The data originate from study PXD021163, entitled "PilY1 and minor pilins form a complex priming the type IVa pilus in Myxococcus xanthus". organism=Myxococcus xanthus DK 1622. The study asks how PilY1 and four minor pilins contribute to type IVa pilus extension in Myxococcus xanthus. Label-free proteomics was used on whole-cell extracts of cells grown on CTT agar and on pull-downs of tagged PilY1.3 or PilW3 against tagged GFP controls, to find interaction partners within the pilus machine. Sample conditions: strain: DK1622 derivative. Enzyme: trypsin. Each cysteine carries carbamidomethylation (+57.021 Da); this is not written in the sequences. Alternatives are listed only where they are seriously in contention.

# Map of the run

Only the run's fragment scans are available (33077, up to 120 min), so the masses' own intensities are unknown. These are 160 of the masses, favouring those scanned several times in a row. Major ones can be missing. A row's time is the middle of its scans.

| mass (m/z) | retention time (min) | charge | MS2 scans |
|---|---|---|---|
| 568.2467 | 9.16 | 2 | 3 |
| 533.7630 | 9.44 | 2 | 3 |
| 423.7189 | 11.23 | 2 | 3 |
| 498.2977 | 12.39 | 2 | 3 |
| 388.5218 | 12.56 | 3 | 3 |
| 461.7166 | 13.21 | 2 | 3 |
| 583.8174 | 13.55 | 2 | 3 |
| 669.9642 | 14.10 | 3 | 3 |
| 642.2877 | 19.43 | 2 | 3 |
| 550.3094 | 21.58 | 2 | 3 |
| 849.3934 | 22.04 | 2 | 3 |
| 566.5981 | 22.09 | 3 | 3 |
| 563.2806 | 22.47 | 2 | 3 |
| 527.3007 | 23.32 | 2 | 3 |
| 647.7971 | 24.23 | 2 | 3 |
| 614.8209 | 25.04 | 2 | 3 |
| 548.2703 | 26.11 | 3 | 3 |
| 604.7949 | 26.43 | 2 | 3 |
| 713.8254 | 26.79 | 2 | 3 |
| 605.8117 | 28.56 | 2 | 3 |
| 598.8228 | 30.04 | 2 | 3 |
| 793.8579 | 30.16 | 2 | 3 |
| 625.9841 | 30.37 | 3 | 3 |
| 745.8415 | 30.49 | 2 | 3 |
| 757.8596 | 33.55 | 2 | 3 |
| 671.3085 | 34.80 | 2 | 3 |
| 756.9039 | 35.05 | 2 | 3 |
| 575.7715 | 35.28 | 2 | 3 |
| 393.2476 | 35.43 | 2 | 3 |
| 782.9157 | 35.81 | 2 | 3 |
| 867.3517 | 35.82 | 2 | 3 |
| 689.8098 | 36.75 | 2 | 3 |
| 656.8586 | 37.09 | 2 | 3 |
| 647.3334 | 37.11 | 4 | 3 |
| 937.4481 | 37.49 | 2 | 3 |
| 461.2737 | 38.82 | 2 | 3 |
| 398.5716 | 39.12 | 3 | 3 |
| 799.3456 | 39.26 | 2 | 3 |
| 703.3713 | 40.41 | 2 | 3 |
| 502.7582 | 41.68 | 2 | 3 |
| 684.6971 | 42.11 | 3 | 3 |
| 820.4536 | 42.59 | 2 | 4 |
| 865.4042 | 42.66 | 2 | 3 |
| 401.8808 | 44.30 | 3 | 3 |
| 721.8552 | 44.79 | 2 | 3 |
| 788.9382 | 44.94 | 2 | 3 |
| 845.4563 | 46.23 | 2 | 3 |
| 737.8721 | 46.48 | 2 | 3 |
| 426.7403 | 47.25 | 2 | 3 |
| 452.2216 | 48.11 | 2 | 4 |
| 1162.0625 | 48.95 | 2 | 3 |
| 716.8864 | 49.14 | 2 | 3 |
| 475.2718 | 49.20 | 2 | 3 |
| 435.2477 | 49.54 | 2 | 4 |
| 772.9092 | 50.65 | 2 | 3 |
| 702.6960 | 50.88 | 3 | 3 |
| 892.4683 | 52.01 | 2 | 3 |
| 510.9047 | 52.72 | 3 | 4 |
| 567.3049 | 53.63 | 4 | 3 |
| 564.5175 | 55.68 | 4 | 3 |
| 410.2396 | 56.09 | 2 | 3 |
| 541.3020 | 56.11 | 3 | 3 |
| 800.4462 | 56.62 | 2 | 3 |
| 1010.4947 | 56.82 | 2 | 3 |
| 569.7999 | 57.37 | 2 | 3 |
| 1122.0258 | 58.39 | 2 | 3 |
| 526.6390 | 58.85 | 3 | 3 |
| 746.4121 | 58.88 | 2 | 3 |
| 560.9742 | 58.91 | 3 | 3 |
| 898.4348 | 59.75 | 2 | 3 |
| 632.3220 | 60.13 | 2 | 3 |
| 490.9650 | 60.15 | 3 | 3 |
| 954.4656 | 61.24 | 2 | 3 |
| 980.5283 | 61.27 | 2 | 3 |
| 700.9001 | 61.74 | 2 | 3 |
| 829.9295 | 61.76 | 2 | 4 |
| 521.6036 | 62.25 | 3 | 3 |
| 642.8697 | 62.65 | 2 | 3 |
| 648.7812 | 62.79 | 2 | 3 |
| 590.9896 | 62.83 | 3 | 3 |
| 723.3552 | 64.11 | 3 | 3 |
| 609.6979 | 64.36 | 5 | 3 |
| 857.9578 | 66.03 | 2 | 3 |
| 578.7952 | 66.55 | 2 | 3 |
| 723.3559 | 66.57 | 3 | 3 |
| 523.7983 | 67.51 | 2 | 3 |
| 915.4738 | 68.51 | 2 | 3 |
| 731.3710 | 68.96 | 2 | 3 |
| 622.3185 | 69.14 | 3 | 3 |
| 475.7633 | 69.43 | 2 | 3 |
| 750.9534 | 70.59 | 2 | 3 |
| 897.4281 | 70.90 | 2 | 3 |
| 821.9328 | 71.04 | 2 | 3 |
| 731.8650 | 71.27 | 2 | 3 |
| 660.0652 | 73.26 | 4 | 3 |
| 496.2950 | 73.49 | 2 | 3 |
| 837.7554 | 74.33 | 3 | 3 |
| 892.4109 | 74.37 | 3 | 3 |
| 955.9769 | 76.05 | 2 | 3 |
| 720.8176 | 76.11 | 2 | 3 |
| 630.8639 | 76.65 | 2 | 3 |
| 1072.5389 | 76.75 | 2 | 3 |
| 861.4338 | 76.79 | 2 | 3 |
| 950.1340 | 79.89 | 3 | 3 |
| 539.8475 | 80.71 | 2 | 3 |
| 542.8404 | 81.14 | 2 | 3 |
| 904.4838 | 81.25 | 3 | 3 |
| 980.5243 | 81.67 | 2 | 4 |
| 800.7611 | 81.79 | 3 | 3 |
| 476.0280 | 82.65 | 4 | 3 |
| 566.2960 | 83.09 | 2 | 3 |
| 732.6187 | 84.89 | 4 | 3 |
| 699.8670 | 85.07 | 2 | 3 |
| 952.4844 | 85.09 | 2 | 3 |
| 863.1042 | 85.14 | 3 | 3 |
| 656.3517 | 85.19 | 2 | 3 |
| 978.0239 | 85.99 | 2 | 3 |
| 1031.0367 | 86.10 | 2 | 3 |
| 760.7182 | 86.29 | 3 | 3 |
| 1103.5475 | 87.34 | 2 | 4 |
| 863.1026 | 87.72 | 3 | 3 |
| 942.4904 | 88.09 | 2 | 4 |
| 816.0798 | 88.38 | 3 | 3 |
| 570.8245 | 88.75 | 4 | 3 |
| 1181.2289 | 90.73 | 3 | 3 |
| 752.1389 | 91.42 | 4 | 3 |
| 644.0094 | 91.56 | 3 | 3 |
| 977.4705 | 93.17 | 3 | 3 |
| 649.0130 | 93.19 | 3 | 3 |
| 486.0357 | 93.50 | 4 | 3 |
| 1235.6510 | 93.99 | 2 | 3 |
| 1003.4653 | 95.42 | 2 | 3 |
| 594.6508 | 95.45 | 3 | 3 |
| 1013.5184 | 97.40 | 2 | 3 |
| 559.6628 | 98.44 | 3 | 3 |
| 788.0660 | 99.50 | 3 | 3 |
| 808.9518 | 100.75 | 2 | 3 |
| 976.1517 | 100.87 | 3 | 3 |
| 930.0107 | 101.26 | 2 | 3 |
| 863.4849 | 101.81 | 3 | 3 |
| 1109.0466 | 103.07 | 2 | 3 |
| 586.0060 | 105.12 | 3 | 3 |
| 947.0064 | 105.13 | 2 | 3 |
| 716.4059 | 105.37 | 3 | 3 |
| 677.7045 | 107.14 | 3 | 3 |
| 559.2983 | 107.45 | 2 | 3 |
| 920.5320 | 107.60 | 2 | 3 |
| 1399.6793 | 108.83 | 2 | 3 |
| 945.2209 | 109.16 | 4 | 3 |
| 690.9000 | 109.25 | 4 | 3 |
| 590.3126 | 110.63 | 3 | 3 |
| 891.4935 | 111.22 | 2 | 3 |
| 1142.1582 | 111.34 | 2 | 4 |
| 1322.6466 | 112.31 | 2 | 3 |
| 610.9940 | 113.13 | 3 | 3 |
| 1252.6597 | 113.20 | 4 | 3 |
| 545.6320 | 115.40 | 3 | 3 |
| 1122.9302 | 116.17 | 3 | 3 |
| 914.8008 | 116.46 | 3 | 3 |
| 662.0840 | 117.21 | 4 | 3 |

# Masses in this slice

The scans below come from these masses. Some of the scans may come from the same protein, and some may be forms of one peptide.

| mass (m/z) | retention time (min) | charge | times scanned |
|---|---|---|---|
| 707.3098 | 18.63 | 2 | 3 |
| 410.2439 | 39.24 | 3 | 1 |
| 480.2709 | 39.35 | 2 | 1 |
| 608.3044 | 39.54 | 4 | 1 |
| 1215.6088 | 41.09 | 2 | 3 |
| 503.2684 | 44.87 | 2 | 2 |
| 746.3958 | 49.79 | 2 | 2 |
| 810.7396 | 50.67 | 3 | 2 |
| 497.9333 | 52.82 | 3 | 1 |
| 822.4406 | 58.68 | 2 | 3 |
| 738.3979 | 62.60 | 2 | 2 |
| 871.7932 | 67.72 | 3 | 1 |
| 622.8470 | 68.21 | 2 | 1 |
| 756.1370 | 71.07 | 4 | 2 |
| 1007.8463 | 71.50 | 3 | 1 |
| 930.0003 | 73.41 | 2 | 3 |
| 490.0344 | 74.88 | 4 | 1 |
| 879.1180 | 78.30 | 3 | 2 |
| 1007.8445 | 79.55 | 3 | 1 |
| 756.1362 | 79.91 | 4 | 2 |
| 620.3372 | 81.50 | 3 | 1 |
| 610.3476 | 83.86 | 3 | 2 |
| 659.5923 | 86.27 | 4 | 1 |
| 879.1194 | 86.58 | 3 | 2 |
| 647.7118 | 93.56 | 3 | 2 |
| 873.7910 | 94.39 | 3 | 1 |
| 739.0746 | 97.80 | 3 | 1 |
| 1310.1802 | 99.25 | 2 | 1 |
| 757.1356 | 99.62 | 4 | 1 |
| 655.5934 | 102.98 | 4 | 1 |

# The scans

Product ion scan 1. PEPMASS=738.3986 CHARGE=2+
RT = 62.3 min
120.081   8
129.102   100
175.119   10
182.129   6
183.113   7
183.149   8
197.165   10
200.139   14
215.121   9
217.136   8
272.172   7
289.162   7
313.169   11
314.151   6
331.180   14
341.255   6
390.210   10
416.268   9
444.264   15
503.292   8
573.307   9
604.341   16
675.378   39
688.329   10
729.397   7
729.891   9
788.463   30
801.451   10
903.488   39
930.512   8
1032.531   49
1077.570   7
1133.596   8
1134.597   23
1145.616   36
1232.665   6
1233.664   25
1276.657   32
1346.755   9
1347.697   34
Ranked matches:
* KAMLEDIATLTGGR, 99%
From: Chaperonin GroEL 2 (groEL2, Q1D2S1)
Fragment matches:
175.12  y1
289.16  y3
390.21  y4
503.29  y5
604.34  y6
675.38  y7
788.46  y8
903.49  y9
1032.53  y10
1145.62  y11
1276.66  y12
1347.70  y13
200.14  b2
331.18  b3
444.26  b4
573.31  b5
688.33  b6
182.13  b2-H2O
183.11  b2-NH3
313.17  b3-H2O
314.15  b3-NH3
416.27  a4
729.40  prec-H2O++
729.89  prec-NH3++

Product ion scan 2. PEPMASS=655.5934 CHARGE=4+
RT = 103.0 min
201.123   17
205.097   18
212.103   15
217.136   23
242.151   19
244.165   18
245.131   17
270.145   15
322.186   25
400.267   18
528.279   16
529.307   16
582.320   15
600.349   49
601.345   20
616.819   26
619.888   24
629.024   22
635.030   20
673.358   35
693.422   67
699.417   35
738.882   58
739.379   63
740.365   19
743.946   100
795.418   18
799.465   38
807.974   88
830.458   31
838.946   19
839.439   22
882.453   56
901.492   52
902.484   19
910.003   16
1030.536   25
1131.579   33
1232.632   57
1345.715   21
Ranked matches:
* TALQNAASVSSLMLTTEAMVAERPK, 99%
From: Chaperonin GroEL 2 (groEL2, Q1D2S1)
Fragment matches:
244.17  y2
400.27  y3
529.31  y4
600.35  y5
699.42  y6
830.46  y7
901.49  y8
1131.58  y10
1232.63  y11
616.82  y11++
1345.72  y12
673.36  y12++
738.88  y13++
795.42  y14++
838.95  y15++
882.45  y16++
528.28  b5
739.38  b8-H2O
740.37  b8-NH3
839.44  b9-NH3
201.12  internal-SL
217.14  internal-LM-CO
242.15  internal-LQ
245.13  internal-LM

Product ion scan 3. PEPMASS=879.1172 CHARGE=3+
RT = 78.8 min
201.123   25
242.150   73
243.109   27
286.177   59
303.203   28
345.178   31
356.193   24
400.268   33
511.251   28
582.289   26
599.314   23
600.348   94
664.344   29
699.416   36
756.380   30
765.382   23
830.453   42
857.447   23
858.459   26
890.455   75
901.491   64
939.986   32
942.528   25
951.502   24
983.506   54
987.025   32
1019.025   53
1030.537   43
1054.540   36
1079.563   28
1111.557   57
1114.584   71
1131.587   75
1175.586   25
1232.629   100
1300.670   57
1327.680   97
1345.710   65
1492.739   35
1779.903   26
Against scan 2, the neutral mass is about 15.99 Da heavier. Recurring here: that scan's y3, y5, y6, y7, y8, y10, y11 and y12. Shifted by that mass, divided by the ion's charge: that scan's y16++ to 890.46.
Ranked matches:
* TALQNAASVSSLM[Oxidation]LTTEAMVAERPK, 99%
From: Chaperonin GroEL 2 (groEL2, Q1D2S1)
Fragment matches:
400.27  y3
600.35  y5
699.42  y6
830.45  y7
901.49  y8
1030.54  y9
1131.59  y10
1232.63  y11
1345.71  y12
1492.74  y13
1779.90  y16
890.46  y16++
939.99  y17++
983.51  y18++
1019.03  y19++
1054.54  y20++
1111.56  y21++
1175.59  y22++
286.18  b3
599.31  b6
858.46  y16-CH4SO++
951.50  y18-CH4SO++
987.03  y19-CH4SO++
1079.56  y21-CH4SO++
511.25  b5-NH3
582.29  b6-NH3
201.12  internal-SL
242.15  internal-LQ
243.11  internal-QN
345.18  internal-ASVS
356.19  internal-LQN

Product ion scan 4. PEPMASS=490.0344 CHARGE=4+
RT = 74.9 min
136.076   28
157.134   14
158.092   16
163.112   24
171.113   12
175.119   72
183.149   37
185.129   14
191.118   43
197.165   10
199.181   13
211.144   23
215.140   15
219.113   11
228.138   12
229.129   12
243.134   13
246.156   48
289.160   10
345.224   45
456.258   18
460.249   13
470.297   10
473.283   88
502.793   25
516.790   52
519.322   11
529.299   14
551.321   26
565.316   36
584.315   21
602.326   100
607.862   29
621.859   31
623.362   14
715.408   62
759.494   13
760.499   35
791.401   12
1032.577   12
Ranked matches:
* KISSM[Oxidation]KDLLPILEQVAR, 99%
From: Chaperonin GroEL 2 (groEL2, Q1D2S1)
Fragment matches:
175.12  y1
246.16  y2
345.22  y3
473.28  y4
602.33  y5
715.41  y6
460.25  b8++
1032.58  b9
516.79  b9++
565.32  b10++
621.86  b11++
158.09  y1-NH3
229.13  y2-NH3
456.26  y4-NH3
584.32  y5-H2O
171.11  internal-VA
183.15  internal-LP-CO
211.14  internal-LP
215.14  internal-LE-CO
243.13  internal-LE
470.30  internal-KDLL

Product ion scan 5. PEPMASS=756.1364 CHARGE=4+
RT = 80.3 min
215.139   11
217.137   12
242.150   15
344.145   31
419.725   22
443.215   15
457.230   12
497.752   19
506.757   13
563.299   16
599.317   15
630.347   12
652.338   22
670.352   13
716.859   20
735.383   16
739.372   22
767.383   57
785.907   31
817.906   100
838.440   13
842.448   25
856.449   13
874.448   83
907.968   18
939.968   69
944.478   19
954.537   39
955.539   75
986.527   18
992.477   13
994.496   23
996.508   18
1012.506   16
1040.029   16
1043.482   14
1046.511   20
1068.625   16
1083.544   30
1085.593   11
Relative to scan 3, the neutral mass is about 386.19 Da heavier. Shared peaks include scan 3's b6. Shifted by that mass, divided by the ion's charge: scan 3's y5 to 986.53 (y8 here), y6 to 1085.59 (y9 here), y16++ to 1083.54 (y19++ here).
Ranked matches:
* TALQNAASVSSLMLTTEAM[Oxidation]VAERPKEEK, 99%
From: Chaperonin GroEL 2 (groEL2, Q1D2S1)
Fragment matches:
630.35  y5
986.53  y8
1085.59  y9
652.34  y11++
716.86  y12++
767.38  y13++
817.91  y14++
874.45  y15++
939.97  y16++
996.51  y17++
1040.03  y18++
1083.54  y19++
599.32  b6
670.35  b7
856.45  b9
735.38  y13-CH4SO++
785.91  y14-CH4SO++
842.45  y15-CH4SO++
907.97  y16-CH4SO++
739.37  b8-H2O
838.44  b9-H2O
1012.51  b11-H2O
215.14  internal-LT
242.15  internal-LQ

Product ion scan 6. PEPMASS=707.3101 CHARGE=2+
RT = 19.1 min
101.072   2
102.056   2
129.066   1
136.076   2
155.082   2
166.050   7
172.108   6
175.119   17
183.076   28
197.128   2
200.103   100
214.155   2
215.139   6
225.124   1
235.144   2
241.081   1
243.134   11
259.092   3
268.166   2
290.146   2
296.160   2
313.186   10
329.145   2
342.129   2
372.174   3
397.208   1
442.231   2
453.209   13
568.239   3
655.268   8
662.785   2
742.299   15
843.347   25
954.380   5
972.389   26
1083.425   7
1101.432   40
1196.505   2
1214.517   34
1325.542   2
Ranked matches:
* AQIEETSSDYDR, 99%
From: Chaperonin GroEL 2 (groEL2, Q1D2S1)
Fragment matches:
175.12  y1
290.15  y2
453.21  y3
568.24  y4
655.27  y5
742.30  y6
843.35  y7
972.39  y8
1101.43  y9
1214.52  y10
200.10  b2
313.19  b3
442.23  b4
954.38  y8-H2O
1083.43  y9-H2O
1196.51  y10-H2O
1325.54  y11-NH3
662.79  y11-H2O++
183.08  b2-NH3
296.16  b3-NH3
172.11  a2
215.14  internal-IE-CO
225.12  internal-IE-H2O
241.08  internal-EE-H2O
243.13  internal-IE
259.09  internal-EE
372.17  internal-IEE
101.07  immonium Q
102.06  immonium E
136.08  immonium Y

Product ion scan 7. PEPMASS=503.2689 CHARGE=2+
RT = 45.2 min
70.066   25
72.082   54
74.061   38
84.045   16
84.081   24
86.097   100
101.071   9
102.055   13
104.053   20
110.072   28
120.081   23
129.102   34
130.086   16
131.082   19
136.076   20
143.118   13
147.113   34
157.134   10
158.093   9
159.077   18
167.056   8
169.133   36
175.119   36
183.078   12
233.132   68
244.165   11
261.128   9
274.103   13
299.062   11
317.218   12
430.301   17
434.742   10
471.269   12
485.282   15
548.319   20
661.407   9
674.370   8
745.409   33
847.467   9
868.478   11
Ranked matches:
* M[Oxidation]IAEDLGIK, 99%
From: Chaperonin GroEL 2 (groEL2, Q1D2S1)
Fragment matches:
147.11  y1
317.22  y3
430.30  y4
674.37  y6
745.41  y7
261.13  b2
129.10  y1-H2O
130.09  y1-NH3
233.13  a2
471.27  prec-CH4SO++
84.05  immonium E-H2O
84.08  immonium K-NH3
86.10  immonium L/I
102.06  immonium E
104.05  immonium M

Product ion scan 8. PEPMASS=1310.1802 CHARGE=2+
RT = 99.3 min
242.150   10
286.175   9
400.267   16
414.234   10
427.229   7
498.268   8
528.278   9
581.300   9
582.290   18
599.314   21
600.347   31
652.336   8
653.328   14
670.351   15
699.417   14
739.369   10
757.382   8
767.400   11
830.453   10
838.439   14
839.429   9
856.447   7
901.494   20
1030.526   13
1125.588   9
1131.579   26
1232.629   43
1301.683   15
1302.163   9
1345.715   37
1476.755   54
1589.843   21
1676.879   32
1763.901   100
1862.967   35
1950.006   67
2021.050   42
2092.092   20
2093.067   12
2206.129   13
The same neutral mass as scan 2, at another charge, but 4 min earlier. Recurring here: that scan's y3, y5, y6, y7, y8, y10, y11 and y12.
Ranked matches:
* TALQNAASVSSLMLTTEAMVAERPK, 99%
From: Chaperonin GroEL 2 (groEL2, Q1D2S1)
Fragment matches:
400.27  y3
600.35  y5
699.42  y6
830.45  y7
901.49  y8
1131.58  y10
1232.63  y11
1345.72  y12
1476.76  y13
1676.88  y15
1763.90  y16
1862.97  y17
1950.01  y18
2021.05  y19
2092.09  y20
2206.13  y21
286.18  b3
414.23  b4
528.28  b5
599.31  b6
670.35  b7
757.38  b8
856.45  b9
1030.53  b11
1589.84  b16
581.30  b6-H2O
582.29  b6-NH3
652.34  b7-H2O
653.33  b7-NH3
739.37  b8-H2O
838.44  b9-H2O
839.43  b9-NH3
1125.59  b12-H2O
1301.68  prec-NH3++
242.15  internal-LQ
427.23  internal-ALQN

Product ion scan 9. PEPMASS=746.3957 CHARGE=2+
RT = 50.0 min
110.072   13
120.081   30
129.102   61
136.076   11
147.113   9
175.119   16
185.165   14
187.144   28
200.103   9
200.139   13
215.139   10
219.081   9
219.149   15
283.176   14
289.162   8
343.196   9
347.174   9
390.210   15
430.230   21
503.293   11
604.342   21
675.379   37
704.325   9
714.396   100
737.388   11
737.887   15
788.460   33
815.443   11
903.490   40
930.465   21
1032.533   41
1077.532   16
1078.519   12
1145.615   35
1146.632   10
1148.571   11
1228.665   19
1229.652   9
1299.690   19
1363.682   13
Against scan 1, this peptide measures about 15.99 Da heavier. Shared peaks include that scan's y4, y5, y6, y7, y8, y9, y10 and y11. Moved by the same mass: that scan's b3 to 347.17, b6 to 704.33, y13 to 1363.68.
Ranked matches:
* KAM[Oxidation]LEDIATLTGGR, 99%
From: Chaperonin GroEL 2 (groEL2, Q1D2S1)
Fragment matches:
175.12  y1
289.16  y3
390.21  y4
503.29  y5
604.34  y6
675.38  y7
788.46  y8
903.49  y9
1032.53  y10
1145.62  y11
1363.68  y13
200.14  b2
347.17  b3
704.33  b6
1299.69  y13-CH4SO
283.18  b3-CH4SO
714.40  prec-CH4SO++
737.39  prec-H2O++
737.89  prec-NH3++
187.14  internal-TL-CO
215.14  internal-TL
219.08  internal-AM[Oxidation]

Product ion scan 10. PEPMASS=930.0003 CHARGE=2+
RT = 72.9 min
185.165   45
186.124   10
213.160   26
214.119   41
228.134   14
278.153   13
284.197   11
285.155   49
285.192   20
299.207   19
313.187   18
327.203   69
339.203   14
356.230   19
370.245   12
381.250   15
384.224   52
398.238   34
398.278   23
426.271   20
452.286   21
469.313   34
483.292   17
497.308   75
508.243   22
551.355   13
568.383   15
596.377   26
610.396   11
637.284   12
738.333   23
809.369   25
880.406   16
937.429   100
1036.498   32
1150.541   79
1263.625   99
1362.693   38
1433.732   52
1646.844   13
Ranked matches:
* LVGGVAVINVGAATETEMK, 99%
From: Chaperonin GroEL 2 (groEL2, Q1D2S1) (or a close relative)
Fragment matches:
278.15  y2
508.24  y4
637.28  y5
738.33  y6
809.37  y7
880.41  y8
937.43  y9
1036.50  y10
1150.54  y11
1263.63  y12
1362.69  y13
1433.73  y14
1646.84  y17
213.16  b2
327.20  b4
426.27  b5
497.31  b6
596.38  b7
185.17  a2
299.21  a4
398.28  a5
469.31  a6
568.38  a7
186.12  internal-NV-CO
214.12  internal-NV
228.13  internal-IN
284.20  internal-AVI
285.16  internal-GGVA
313.19  internal-VGGV
384.22  internal-INVG
398.24  internal-AVIN

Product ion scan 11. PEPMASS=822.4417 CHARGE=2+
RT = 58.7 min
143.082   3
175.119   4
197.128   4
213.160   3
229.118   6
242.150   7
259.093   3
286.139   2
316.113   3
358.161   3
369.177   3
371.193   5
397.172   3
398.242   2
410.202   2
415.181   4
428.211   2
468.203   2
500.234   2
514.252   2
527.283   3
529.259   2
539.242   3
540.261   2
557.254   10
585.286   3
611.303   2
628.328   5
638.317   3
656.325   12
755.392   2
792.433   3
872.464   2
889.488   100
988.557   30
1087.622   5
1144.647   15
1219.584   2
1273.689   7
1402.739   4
Ranked matches:
* AAVEEGVVPGGGVAYIR, 99%
From: Chaperonin GroEL 2 (groEL2, Q1D2S1)
Fragment matches:
175.12  y1
792.43  y8
889.49  y9
988.56  y10
1087.62  y11
1144.65  y12
1273.69  y13
1402.74  y14
143.08  b2
242.15  b3
371.19  b4
500.23  b5
557.25  b6
656.33  b7
755.39  b8
872.46  y9-NH3
539.24  b6-H2O
638.32  b7-H2O
529.26  a6
628.33  a7
197.13  internal-VP
229.12  internal-VE
259.09  internal-EE
286.14  internal-EGV
316.11  internal-EEG
358.16  internal-VEE
415.18  internal-VEEG

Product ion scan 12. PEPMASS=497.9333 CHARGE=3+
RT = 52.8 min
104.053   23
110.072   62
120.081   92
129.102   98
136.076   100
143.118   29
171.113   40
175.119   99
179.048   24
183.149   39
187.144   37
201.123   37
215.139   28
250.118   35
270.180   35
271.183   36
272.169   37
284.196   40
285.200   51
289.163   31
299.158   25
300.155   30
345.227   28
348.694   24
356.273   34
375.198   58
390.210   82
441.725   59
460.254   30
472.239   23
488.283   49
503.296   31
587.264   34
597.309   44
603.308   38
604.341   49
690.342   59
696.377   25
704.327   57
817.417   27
Same neutral mass as scan 9, in a different charge state, but 3 min later. Recurring here: that scan's b6, y1, y3, y4, y5 and y6.
Ranked matches:
* KAM[Oxidation]LEDIATLTGGR, 99%
From: Chaperonin GroEL 2 (groEL2, Q1D2S1)
Fragment matches:
175.12  y1
289.16  y3
390.21  y4
503.30  y5
604.34  y6
460.25  b4
704.33  b6
817.42  b7
300.16  internal-DIA
104.05  immonium M

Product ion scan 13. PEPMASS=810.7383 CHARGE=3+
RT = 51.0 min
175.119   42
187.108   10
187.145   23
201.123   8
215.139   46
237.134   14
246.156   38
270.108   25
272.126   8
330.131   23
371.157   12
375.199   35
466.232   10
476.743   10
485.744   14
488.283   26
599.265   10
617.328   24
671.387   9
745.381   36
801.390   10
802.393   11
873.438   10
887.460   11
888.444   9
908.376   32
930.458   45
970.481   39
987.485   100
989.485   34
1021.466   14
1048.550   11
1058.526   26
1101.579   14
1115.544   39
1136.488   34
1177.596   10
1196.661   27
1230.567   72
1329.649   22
Ranked matches:
* ITVDKDNTTIVDGAGGQQEIEAR, 99%
From: Chaperonin GroEL 2 (groEL2, Q1D2S1)
Fragment matches:
175.12  y1
246.16  y2
375.20  y3
488.28  y4
617.33  y5
745.38  y6
873.44  y7
930.46  y8
987.49  y9
1058.53  y10
1115.54  y11
1230.57  y12
1329.65  y13
215.14  b2
887.46  b8
1101.58  b10
970.48  b9-H2O
485.74  b9-H2O++
187.15  a2
201.12  internal-TV
272.13  internal-VDG

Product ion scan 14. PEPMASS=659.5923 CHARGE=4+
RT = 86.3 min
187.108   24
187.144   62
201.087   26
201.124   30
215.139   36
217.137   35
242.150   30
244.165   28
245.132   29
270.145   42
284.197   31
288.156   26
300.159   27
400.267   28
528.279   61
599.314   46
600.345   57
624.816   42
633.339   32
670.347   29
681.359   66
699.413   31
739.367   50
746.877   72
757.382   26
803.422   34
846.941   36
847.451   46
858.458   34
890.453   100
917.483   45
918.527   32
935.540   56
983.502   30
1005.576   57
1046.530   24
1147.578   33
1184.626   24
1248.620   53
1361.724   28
Same neutral mass as scan 3, in a different charge state, but 7 min later. A modification may sit on another residue here, which would move the fragments between the two sites. Recurring here: scan 3's b6, y3, y5, y6, y16++ and y18++.
Ranked matches:
* TALQNAASVSSLMLTTEAM[Oxidation]VAERPK, 98%
From: Chaperonin GroEL 2 (groEL2, Q1D2S1)
Fragment matches:
244.17  y2
400.27  y3
600.35  y5
699.41  y6
917.48  y8
1046.53  y9
1147.58  y10
1248.62  y11
624.82  y11++
681.36  y12++
746.88  y13++
803.42  y14++
846.94  y15++
890.45  y16++
983.50  y18++
528.28  b5
599.31  b6
670.35  b7
757.38  b8
1184.63  y11-CH4SO
858.46  y16-CH4SO++
739.37  b8-H2O
187.11  internal-SV
187.14  internal-LT-CO
201.09  internal-EA
201.12  internal-SL
215.14  internal-LT
217.14  internal-LM-CO
242.15  internal-LQ
245.13  internal-LM
270.15  internal-SSL-H2O
288.16  internal-SSL

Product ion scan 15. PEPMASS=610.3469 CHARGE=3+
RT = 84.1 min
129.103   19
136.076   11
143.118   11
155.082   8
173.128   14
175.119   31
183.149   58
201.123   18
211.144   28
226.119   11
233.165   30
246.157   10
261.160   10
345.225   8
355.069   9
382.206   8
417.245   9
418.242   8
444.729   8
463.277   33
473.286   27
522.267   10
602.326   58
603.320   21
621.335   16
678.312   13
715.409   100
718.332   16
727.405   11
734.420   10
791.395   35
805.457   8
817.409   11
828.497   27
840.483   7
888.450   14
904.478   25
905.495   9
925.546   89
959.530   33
Against scan 4, the neutral mass is about 128.09 Da lighter. Shared peaks include that scan's y1, y2, y3, y4, y5 and y6. Shifted by that mass: that scan's b9 to 904.48 (b8 here).
Ranked matches:
* ISSM[Oxidation]KDLLPILEQVAR, 99%
From: Chaperonin GroEL 2 (groEL2, Q1D2S1)
Fragment matches:
175.12  y1
246.16  y2
345.23  y3
473.29  y4
602.33  y5
715.41  y6
828.50  y7
925.55  y8
463.28  y8++
201.12  b2
678.31  b6
791.40  b7
904.48  b8
840.48  b8-CH4SO
173.13  a2
183.15  internal-LP-CO
211.14  internal-LP

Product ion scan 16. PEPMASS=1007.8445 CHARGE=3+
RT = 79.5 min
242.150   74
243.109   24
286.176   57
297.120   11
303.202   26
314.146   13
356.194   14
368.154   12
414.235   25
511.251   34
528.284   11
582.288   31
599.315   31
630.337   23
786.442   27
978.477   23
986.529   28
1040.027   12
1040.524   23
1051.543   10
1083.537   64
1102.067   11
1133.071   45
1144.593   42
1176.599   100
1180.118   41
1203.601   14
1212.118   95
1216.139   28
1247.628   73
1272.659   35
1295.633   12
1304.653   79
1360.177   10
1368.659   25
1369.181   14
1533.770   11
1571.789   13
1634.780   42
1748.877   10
The same neutral mass as scan 5, in a different charge state. Shared peaks include scan 5's b6, y5, y8, y18++ and y19++.
Ranked matches:
* TALQNAASVSSLMLTTEAM[Oxidation]VAERPKEEK, 85%
* TALQNAASVSSLM[Oxidation]LTTEAMVAERPKEEK, 5%
The site of the modification is ambiguous.
From: Chaperonin GroEL 2 (groEL2, Q1D2S1)
Fragment matches, assuming the first:
630.34  y5
786.44  y6
986.53  y8
1533.77  y13
1634.78  y14
1040.03  y18++
1083.54  y19++
1133.07  y20++
1176.60  y21++
1212.12  y22++
1247.63  y23++
1304.65  y24++
1368.66  y25++
286.18  b3
414.24  b4
528.28  b5
599.32  b6
1051.54  y19-CH4SO++
1144.59  y21-CH4SO++
1180.12  y22-CH4SO++
1203.60  y22-NH3++
1272.66  y24-CH4SO++
1295.63  y24-H2O++
1360.18  y25-NH3++
511.25  b5-NH3
582.29  b6-NH3
1571.79  b16-H2O
242.15  internal-LQ
243.11  internal-QN
314.15  internal-QNA
356.19  internal-LQN
1040.52  y18++ isotope

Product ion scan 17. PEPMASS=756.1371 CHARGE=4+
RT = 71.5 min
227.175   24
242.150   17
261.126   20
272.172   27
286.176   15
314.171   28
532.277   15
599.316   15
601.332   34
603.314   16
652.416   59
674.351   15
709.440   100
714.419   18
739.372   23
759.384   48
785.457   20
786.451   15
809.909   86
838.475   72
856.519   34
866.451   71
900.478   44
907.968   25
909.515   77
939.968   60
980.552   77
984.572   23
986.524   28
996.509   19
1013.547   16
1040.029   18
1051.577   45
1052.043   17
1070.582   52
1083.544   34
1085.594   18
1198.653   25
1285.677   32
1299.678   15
Same precursor as scan 5, but 9 min earlier. A modification may sit on another residue here, which would move the fragments between the two sites. The peaks in common include scan 5's b6, y8, y9, y16++, y17++, y18++ and y19++.
Ranked matches:
* TALQNAASVSSLM[Oxidation]LTTEAMVAERPKEEK, 90%
From: Chaperonin GroEL 2 (groEL2, Q1D2S1)
Fragment matches:
786.45  y6
986.52  y8
1085.59  y9
759.38  y13++
809.91  y14++
866.45  y15++
939.97  y16++
996.51  y17++
1040.03  y18++
1083.54  y19++
286.18  b3
599.32  b6
907.97  y16-CH4SO++
739.37  b8-H2O

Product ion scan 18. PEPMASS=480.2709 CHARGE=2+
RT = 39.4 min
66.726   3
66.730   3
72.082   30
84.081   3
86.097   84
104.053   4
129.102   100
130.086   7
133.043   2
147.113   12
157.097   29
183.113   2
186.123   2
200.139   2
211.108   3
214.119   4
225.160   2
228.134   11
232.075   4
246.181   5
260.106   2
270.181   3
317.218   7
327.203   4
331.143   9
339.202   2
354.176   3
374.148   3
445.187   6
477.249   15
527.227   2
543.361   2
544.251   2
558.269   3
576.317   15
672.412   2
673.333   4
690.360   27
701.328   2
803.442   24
Ranked matches:
* GVLNVCAVK, 99%
From: Chaperonin GroEL 2 (groEL2, Q1D2S1) (or a close relative)
Fragment matches:
147.11  y1
246.18  y2
317.22  y3
477.25  y4
576.32  y5
690.36  y6
803.44  y7
157.10  b2
270.18  b3
130.09  y1-NH3
673.33  y6-NH3
129.10  a2
186.12  internal-NV-CO
200.14  internal-LN-CO
214.12  internal-NV
228.13  internal-LN
232.08  internal-CA
260.11  internal-VC
327.20  internal-VLN
331.14  internal-VCA
374.15  internal-NVC
445.19  internal-NVCA
72.08  immonium V
84.08  immonium K-NH3
86.10  immonium L/I
133.04  immonium C(cam)

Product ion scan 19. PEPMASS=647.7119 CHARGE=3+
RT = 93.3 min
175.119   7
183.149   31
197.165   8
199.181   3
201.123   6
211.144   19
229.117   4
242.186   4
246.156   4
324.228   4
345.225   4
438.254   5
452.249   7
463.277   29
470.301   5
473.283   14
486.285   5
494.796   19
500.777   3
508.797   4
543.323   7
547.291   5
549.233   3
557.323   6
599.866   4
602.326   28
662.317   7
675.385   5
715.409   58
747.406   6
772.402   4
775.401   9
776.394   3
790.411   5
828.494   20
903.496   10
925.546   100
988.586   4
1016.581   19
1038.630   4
Relative to scan 4, this peptide measures about 15.99 Da lighter. Recurring here: that scan's y1, y2, y3, y4, y5 and y6. Shifted by that mass, divided by the ion's charge: scan 4's b8++ to 452.25, b9 to 1016.58, b9++ to 508.80, b10++ to 557.32.
Ranked matches:
* KISSMKDLLPILEQVAR, 99%
From: Chaperonin GroEL 2 (groEL2, Q1D2S1)
Fragment matches:
175.12  y1
246.16  y2
345.23  y3
473.28  y4
602.33  y5
715.41  y6
828.49  y7
925.55  y8
463.28  y8++
1038.63  y9
242.19  b2
547.29  b5
675.39  b6
790.41  b7
903.50  b8
452.25  b8++
1016.58  b9
508.80  b9++
557.32  b10++
772.40  b7-H2O
988.59  a9
183.15  internal-LP-CO
201.12  internal-IS
211.14  internal-LP
229.12  internal-DL
324.23  internal-LLP

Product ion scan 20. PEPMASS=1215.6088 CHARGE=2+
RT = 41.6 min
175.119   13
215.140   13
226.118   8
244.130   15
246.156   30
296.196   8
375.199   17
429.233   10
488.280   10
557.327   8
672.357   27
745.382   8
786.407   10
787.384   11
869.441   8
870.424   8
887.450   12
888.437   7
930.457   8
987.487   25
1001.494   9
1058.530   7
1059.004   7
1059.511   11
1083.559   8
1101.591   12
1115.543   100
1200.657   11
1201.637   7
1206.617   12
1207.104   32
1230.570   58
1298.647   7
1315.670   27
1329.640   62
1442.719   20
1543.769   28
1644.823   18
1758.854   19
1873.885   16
The same neutral mass as scan 13, at another charge, but 9 min earlier. Recurring here: scan 13's y4, y6, y8, y9, y10, y11, y12 and y13.
Ranked matches:
* ITVDKDNTTIVDGAGGQQEIEAR, 99%
From: Chaperonin GroEL 2 (groEL2, Q1D2S1)
Fragment matches:
175.12  y1
246.16  y2
375.20  y3
488.28  y4
745.38  y6
930.46  y8
987.49  y9
1058.53  y10
1115.54  y11
1230.57  y12
1329.64  y13
1442.72  y14
1543.77  y15
1644.82  y16
1758.85  y17
1873.89  y18
1001.49  y19++
1059.00  y20++
215.14  b2
429.23  b4
557.33  b5
672.36  b6
786.41  b7
887.45  b8
1101.59  b10
1200.66  b11
1315.67  b12
296.20  b3-H2O
869.44  b8-H2O
870.42  b8-NH3
1083.56  b10-H2O
1298.65  b12-NH3
1206.62  prec-H2O++
1207.10  prec-NH3++
244.13  internal-DK
1059.51  y20++ isotope

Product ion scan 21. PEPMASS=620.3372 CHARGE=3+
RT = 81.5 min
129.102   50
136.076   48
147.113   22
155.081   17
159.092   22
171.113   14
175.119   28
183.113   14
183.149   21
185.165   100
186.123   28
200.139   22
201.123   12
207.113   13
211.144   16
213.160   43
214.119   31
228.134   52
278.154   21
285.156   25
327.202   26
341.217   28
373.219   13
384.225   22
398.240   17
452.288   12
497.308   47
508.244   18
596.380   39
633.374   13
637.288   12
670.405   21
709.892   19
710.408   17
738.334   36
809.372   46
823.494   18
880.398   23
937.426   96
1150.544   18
Same neutral mass as scan 10, in a different charge state, but 9 min later. Recurring here: that scan's b7, y2, y4, y5, y6, y7, y9 and y11.
Ranked matches:
* LVGGVAVINVGAATETEMK, 99%
From: Chaperonin GroEL 2 (groEL2, Q1D2S1) (or a close relative)
Fragment matches:
147.11  y1
278.15  y2
508.24  y4
637.29  y5
738.33  y6
809.37  y7
937.43  y9
1150.54  y11
213.16  b2
327.20  b4
497.31  b6
596.38  b7
129.10  y1-H2O
185.17  a2
171.11  internal-VA
186.12  internal-NV-CO
200.14  internal-IN-CO
214.12  internal-NV
228.13  internal-IN
285.16  internal-GGVA
384.23  internal-INVG
398.24  internal-AVIN

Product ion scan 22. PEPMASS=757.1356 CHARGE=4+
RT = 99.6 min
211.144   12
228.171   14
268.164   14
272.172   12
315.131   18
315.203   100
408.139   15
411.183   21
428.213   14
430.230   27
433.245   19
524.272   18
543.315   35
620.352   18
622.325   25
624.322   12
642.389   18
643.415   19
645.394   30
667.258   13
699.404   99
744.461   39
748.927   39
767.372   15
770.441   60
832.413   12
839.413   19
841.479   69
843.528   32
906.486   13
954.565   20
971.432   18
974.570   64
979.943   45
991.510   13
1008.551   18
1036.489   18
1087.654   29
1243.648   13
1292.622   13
Ranked matches:
* VKESSGPFGFNAATGTYEDLLAAGVIDPAK, 90%
From: Chaperonin GroEL 2 (groEL2, Q1D2S1)
Fragment matches:
315.20  y3
430.23  y4
543.32  y5
642.39  y6
699.40  y7
770.44  y8
841.48  y9
954.57  y10
228.17  b2
832.41  b8
1292.62  b13
979.94  b19++
1036.49  b20++
211.14  b2-NH3
767.37  b16-H2O++
971.43  b19-NH3++
408.14  internal-YED
Further peaks fit a co-eluting peptide: QADLLMVVGTINLK, 2+, precursor 757.94. Ions: b3 315.13, b4 428.21, y6 645.39, y7 744.46, y8 843.53, y9 974.57, y10 1087.65

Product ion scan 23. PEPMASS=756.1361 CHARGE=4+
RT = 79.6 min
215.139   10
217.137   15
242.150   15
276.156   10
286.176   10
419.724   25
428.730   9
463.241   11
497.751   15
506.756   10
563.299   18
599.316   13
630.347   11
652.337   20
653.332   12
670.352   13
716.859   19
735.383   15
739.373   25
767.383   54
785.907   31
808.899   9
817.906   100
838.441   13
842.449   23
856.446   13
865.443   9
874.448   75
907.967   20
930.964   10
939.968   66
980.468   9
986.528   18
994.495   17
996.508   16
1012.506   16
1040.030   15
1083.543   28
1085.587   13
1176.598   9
Same precursor as scan 5. Shared peaks include that scan's y12++, y13++, y14++, y15++, y16++, y17++, y18++ and y19++.
Ranked matches:
* TALQNAASVSSLMLTTEAM[Oxidation]VAERPKEEK, 99%
From: Chaperonin GroEL 2 (groEL2, Q1D2S1)
Fragment matches:
276.16  y2
630.35  y5
986.53  y8
1085.59  y9
652.34  y11++
716.86  y12++
767.38  y13++
817.91  y14++
874.45  y15++
939.97  y16++
996.51  y17++
1040.03  y18++
1083.54  y19++
1176.60  y21++
286.18  b3
599.32  b6
670.35  b7
856.45  b9
735.38  y13-CH4SO++
785.91  y14-CH4SO++
808.90  y14-H2O++
842.45  y15-CH4SO++
865.44  y15-H2O++
907.97  y16-CH4SO++
930.96  y16-H2O++
653.33  b7-NH3
739.37  b8-H2O
838.44  b9-H2O
1012.51  b11-H2O
215.14  internal-LT
242.15  internal-LQ

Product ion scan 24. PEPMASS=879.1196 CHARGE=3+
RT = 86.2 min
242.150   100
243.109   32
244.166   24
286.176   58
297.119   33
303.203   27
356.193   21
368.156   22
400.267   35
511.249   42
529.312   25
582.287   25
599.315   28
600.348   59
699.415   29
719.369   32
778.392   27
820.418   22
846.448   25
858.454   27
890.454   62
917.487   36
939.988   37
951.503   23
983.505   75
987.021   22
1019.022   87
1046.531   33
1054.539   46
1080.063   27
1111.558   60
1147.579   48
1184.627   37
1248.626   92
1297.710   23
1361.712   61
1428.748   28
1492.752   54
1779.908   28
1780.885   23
The same neutral mass as scan 14, at another charge and at about the same time. Recurring here: scan 14's y5, y6, y8, y9, y10, y11, y16++ and y18++.
Ranked matches:
* TALQNAASVSSLMLTTEAM[Oxidation]VAERPK, 99%
From: Chaperonin GroEL 2 (groEL2, Q1D2S1)
Fragment matches:
244.17  y2
400.27  y3
529.31  y4
600.35  y5
699.42  y6
846.45  y7
917.49  y8
1046.53  y9
1147.58  y10
1248.63  y11
1361.71  y12
1492.75  y13
1779.91  y16
890.45  y16++
939.99  y17++
983.51  y18++
1019.02  y19++
1054.54  y20++
1111.56  y21++
286.18  b3
599.32  b6
1184.63  y11-CH4SO
1297.71  y12-CH4SO
1428.75  y13-CH4SO
858.45  y16-CH4SO++
951.50  y18-CH4SO++
987.02  y19-CH4SO++
511.25  b5-NH3
582.29  b6-NH3
242.15  internal-LQ
243.11  internal-QN
356.19  internal-LQN

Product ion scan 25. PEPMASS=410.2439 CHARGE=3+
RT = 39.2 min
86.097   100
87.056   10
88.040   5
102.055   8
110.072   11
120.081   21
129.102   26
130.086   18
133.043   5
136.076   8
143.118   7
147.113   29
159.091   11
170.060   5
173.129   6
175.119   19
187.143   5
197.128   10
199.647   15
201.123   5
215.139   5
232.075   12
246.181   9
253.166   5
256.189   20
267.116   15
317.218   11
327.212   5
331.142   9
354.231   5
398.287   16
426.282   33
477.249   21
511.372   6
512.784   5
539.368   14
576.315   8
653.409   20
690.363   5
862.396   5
Against scan 18, the neutral mass is about 269.18 Da heavier. Shared peaks include that scan's y1, y2, y3, y4, y5 and y6. Shifted by that mass: that scan's b2 to 426.28 (b4 here), b3 to 539.37 (b5 here).
Ranked matches:
* IRGVLNVCAVK, 99%
From: Chaperonin GroEL 2 (groEL2, Q1D2S1) (or a close relative)
Fragment matches:
147.11  y1
246.18  y2
317.22  y3
477.25  y4
576.32  y5
690.36  y6
327.21  b3
426.28  b4
539.37  b5
653.41  b6
129.10  y1-H2O
130.09  y1-NH3
253.17  b2-NH3
398.29  a4
511.37  a5
232.08  internal-CA
331.14  internal-VCA
86.10  immonium L/I
87.06  immonium N
133.04  immonium C(cam)

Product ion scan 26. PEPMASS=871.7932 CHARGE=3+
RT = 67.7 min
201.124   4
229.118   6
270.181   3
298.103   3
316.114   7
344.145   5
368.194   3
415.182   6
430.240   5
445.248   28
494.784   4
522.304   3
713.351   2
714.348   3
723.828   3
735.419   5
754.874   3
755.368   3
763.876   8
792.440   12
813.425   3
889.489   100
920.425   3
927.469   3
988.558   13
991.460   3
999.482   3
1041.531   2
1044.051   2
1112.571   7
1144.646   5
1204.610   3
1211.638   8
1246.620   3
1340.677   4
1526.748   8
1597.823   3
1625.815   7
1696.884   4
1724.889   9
Against scan 11, the neutral mass is about 969.49 Da heavier. Recurring here: scan 11's y8, y9, y10 and y12. Moved by the same mass: scan 11's b2 to 1112.57 (b11 here), b3 to 1211.64 (b12 here), b4 to 1340.68 (b13 here), b6 to 1526.75 (b15 here), b7 to 1625.82 (b16 here).
Ranked matches:
* VEDALNATRAAVEEGVVPGGGVAYIR, 99%
From: Chaperonin GroEL 2 (groEL2, Q1D2S1)
Fragment matches:
522.30  y4
735.42  y7
792.44  y8
889.49  y9
445.25  y9++
988.56  y10
494.78  y10++
1144.65  y12
229.12  b2
344.15  b3
415.18  b4
713.35  b7
1041.53  b10
1112.57  b11
1211.64  b12
1340.68  b13
1526.75  b15
763.88  b15++
1625.82  b16
1724.89  b17
754.87  b15-H2O++
755.37  b15-NH3++
201.12  a2
1597.82  a16
1696.88  a17
298.10  internal-EDA-H2O
316.11  internal-EDA
368.19  internal-PGGGV

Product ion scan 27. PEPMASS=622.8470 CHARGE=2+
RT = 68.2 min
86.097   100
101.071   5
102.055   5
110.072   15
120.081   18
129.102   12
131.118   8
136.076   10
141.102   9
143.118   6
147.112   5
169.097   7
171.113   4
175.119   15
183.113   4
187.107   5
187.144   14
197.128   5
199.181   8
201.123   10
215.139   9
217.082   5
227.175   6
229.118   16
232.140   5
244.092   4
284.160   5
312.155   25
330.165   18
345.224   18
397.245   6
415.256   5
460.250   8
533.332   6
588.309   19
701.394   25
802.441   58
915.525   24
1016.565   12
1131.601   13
Ranked matches:
* LDTITLQDLGR, 99%
From: Chaperonin GroEL 2 (groEL2, Q1D2S1)
Fragment matches:
175.12  y1
232.14  y2
345.22  y3
460.25  y4
588.31  y5
701.39  y6
802.44  y7
915.53  y8
1016.57  y9
1131.60  y10
229.12  b2
330.17  b3
312.16  b3-H2O
201.12  a2
143.12  internal-LG-CO
171.11  internal-LG
187.14  internal-TI-CO
197.13  internal-TI-H2O
215.14  internal-TI
217.08  internal-DT
244.09  internal-QD
86.10  immonium L/I
101.07  immonium Q

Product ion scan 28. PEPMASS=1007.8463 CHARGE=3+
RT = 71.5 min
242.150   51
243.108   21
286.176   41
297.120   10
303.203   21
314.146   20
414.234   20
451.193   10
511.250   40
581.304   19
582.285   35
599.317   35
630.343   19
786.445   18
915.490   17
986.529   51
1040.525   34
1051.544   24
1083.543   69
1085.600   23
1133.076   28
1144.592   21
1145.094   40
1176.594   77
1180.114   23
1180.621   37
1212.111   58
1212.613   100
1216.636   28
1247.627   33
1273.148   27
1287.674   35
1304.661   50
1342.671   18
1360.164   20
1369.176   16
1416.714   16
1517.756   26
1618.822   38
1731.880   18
The same neutral mass as scan 5, at another charge, but 9 min earlier. A modification may sit on another residue here, which would move the fragments between the two sites. Recurring here: scan 5's b6, y5, y8, y9 and y19++.
Ranked matches:
* TALQNAASVSSLM[Oxidation]LTTEAMVAERPKEEK, 99%
From: Chaperonin GroEL 2 (groEL2, Q1D2S1)
Fragment matches:
630.34  y5
786.45  y6
915.49  y7
986.53  y8
1085.60  y9
1216.64  y10
1287.67  y11
1416.71  y12
1517.76  y13
1618.82  y14
1731.88  y15
1083.54  y19++
1133.08  y20++
1176.59  y21++
1212.11  y22++
1247.63  y23++
1304.66  y24++
286.18  b3
414.23  b4
599.32  b6
1051.54  y19-CH4SO++
1144.59  y21-CH4SO++
1180.11  y22-CH4SO++
1360.16  y25-NH3++
511.25  b5-NH3
581.30  b6-H2O
582.29  b6-NH3
242.15  internal-LQ
243.11  internal-QN
314.15  internal-QNA
1145.09  y21-CH4SO++ isotope
1180.62  y22-CH4SO++ isotope
1212.61  y22++ isotope

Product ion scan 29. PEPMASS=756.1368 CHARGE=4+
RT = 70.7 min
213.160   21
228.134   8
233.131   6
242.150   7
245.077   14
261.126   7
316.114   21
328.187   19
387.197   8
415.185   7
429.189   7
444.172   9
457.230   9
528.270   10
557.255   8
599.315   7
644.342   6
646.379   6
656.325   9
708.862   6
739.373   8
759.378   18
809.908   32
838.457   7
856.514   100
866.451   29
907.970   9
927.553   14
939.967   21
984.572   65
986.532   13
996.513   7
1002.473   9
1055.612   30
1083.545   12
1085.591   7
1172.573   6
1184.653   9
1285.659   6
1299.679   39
Same neutral mass as scan 28, at another charge. Shared peaks include scan 28's b6, y8, y9 and y19++.
Ranked matches:
* TALQNAASVSSLM[Oxidation]LTTEAMVAERPKEEK, 90%
From: Chaperonin GroEL 2 (groEL2, Q1D2S1)
Fragment matches:
986.53  y8
1085.59  y9
644.34  y11++
708.86  y12++
759.38  y13++
809.91  y14++
866.45  y15++
939.97  y16++
996.51  y17++
1083.55  y19++
599.32  b6
907.97  y16-CH4SO++
739.37  b8-H2O
Further peaks fit a co-eluting peptide: LVDEAGAPLSDALLK, 2+, precursor 756.42. Ions: b2 213.16, b3 328.19, b4 457.23, b5 528.27, y6 646.38, b7 656.33, y8 856.51, y9 927.55, y10 984.57, y11 1055.61, y12 1184.65, y13 1299.68

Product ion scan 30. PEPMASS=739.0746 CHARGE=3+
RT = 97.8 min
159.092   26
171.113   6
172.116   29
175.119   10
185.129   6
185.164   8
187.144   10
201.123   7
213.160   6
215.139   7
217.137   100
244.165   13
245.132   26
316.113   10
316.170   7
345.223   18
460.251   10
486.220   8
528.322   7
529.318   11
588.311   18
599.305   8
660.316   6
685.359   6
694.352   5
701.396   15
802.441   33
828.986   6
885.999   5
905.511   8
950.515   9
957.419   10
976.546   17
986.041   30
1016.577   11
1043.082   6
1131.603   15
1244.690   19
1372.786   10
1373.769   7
Compared with scan 27, the neutral mass is about 970.52 Da heavier. Shared peaks include that scan's y1, y3, y4, y5, y6, y7, y9 and y10.
Ranked matches:
* MIAEDLGIKLDTITLQDLGR, 99%
From: Chaperonin GroEL 2 (groEL2, Q1D2S1)
Fragment matches:
175.12  y1
345.22  y3
460.25  y4
588.31  y5
701.40  y6
802.44  y7
1016.58  y9
1131.60  y10
1244.69  y11
1372.79  y12
886.00  y16++
950.52  y17++
986.04  y18++
245.13  b2
316.17  b3
217.14  a2
171.11  internal-LG
185.13  internal-IA
187.14  internal-TI-CO
215.14  internal-TI
316.11  internal-AED

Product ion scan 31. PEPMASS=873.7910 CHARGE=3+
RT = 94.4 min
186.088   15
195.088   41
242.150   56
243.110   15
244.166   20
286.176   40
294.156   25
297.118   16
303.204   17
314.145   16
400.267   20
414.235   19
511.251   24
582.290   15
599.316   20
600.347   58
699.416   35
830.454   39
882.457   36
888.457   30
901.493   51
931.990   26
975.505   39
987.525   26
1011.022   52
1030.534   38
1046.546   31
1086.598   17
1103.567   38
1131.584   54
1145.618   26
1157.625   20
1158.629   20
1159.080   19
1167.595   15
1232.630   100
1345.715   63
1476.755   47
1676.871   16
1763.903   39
The same neutral mass as scan 8, in a different charge state, but 5 min earlier. Shared peaks include scan 8's y7, y8, y10, y11, y12, y13, y15 and y16.
Ranked matches:
* TALQNAASVSSLMLTTEAMVAERPK, 99%
From: Chaperonin GroEL 2 (groEL2, Q1D2S1)
Fragment matches:
244.17  y2
400.27  y3
600.35  y5
699.42  y6
830.45  y7
901.49  y8
1131.58  y10
1232.63  y11
1345.72  y12
1476.76  y13
1676.87  y15
1763.90  y16
882.46  y16++
931.99  y17++
975.51  y18++
1011.02  y19++
1046.55  y20++
1103.57  y21++
1167.60  y22++
286.18  b3
414.24  b4
599.32  b6
1159.08  y22-NH3++
511.25  b5-NH3
582.29  b6-NH3
186.09  internal-NA
242.15  internal-LQ
243.11  internal-QN
314.15  internal-QNA

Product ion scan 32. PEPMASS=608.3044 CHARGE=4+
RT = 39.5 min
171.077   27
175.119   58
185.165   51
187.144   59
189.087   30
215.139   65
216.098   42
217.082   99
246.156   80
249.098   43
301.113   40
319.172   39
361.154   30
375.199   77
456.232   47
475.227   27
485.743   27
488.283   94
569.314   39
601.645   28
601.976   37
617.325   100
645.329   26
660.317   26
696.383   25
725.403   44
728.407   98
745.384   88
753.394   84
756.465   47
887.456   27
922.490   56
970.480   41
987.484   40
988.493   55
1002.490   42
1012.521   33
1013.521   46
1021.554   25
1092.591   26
The same neutral mass as scan 13, at another charge, but 11 min earlier. Shared peaks include scan 13's b2, y1, y2, y3, y4, y5, y6 and y9.
Ranked matches:
* ITVDKDNTTIVDGAGGQQEIEAR, 90%
From: Chaperonin GroEL 2 (groEL2, Q1D2S1)
Fragment matches:
175.12  y1
246.16  y2
375.20  y3
488.28  y4
617.33  y5
745.38  y6
987.48  y9
215.14  b2
988.49  b9
970.48  b9-H2O
485.74  b9-H2O++
187.14  a2
216.10  internal-NT
301.11  internal-DGAG

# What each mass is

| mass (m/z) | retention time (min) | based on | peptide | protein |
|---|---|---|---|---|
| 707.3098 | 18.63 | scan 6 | AQIEETSSDYDR | groEL2 |
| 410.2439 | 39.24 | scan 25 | IRGVLNVCAVK | groEL2 (or a close relative) |
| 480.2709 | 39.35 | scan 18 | GVLNVCAVK | groEL2 (or a close relative) |
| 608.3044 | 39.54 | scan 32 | ITVDKDNTTIVDGAGGQQEIEAR | groEL2 |
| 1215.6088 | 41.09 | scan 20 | ITVDKDNTTIVDGAGGQQEIEAR | groEL2 |
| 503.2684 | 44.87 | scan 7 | M[Oxidation]IAEDLGIK | groEL2 |
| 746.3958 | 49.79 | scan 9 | KAM[Oxidation]LEDIATLTGGR | groEL2 |
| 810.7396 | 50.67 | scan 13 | ITVDKDNTTIVDGAGGQQEIEAR | groEL2 |
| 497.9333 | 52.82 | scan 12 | KAM[Oxidation]LEDIATLTGGR | groEL2 |
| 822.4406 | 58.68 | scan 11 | AAVEEGVVPGGGVAYIR | groEL2 |
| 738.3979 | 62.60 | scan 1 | KAMLEDIATLTGGR | groEL2 |
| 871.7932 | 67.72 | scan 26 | VEDALNATRAAVEEGVVPGGGVAYIR | groEL2 |
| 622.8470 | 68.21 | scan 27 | LDTITLQDLGR | groEL2 |
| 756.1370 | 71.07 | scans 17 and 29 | TALQNAASVSSLM[Oxidation]LTTEAMVAERPKEEK | groEL2 |
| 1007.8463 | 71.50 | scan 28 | TALQNAASVSSLM[Oxidation]LTTEAMVAERPKEEK | groEL2 |
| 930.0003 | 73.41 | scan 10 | LVGGVAVINVGAATETEMK | groEL2 (or a close relative) |
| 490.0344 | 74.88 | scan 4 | KISSM[Oxidation]KDLLPILEQVAR | groEL2 |
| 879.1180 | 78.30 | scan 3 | TALQNAASVSSLM[Oxidation]LTTEAMVAERPK | groEL2 |
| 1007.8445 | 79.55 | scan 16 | TALQNAASVSSLMLTTEAM[Oxidation]VAERPKEEK (site uncertain) | groEL2 |
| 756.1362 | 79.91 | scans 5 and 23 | TALQNAASVSSLMLTTEAM[Oxidation]VAERPKEEK | groEL2 |
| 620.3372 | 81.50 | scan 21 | LVGGVAVINVGAATETEMK | groEL2 (or a close relative) |
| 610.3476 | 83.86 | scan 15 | ISSM[Oxidation]KDLLPILEQVAR | groEL2 |
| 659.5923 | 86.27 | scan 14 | TALQNAASVSSLMLTTEAM[Oxidation]VAERPK | groEL2 |
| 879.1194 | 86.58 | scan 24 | TALQNAASVSSLMLTTEAM[Oxidation]VAERPK | groEL2 |
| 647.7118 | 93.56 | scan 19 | KISSMKDLLPILEQVAR | groEL2 |
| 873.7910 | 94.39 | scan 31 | TALQNAASVSSLMLTTEAMVAERPK | groEL2 |
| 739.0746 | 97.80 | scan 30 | MIAEDLGIKLDTITLQDLGR | groEL2 |
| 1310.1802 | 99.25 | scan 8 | TALQNAASVSSLMLTTEAMVAERPK | groEL2 |
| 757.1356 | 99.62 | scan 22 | VKESSGPFGFNAATGTYEDLLAAGVIDPAK | groEL2 |
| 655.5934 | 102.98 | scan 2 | TALQNAASVSSLMLTTEAMVAERPK | groEL2 |

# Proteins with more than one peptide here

- Scans 1, 2, 3, 4, 5, 6, 7, 8, 9, 10, 11, 12, 13, 14, 15, 16, 17, 18, 19, 20, 21, 22, 23, 24, 25, 26, 27, 28, 29, 30, 31 and 32: 16 peptides of Chaperonin GroEL 2 (groEL2, Q1D2S1). These scans cover residues 225-241, 266-276, 285-318, 322-344, 350-361, 371-389, 395-420, 467-496 and 500-527 of its 549 residues. 3 of the peptides could also come from a close relative.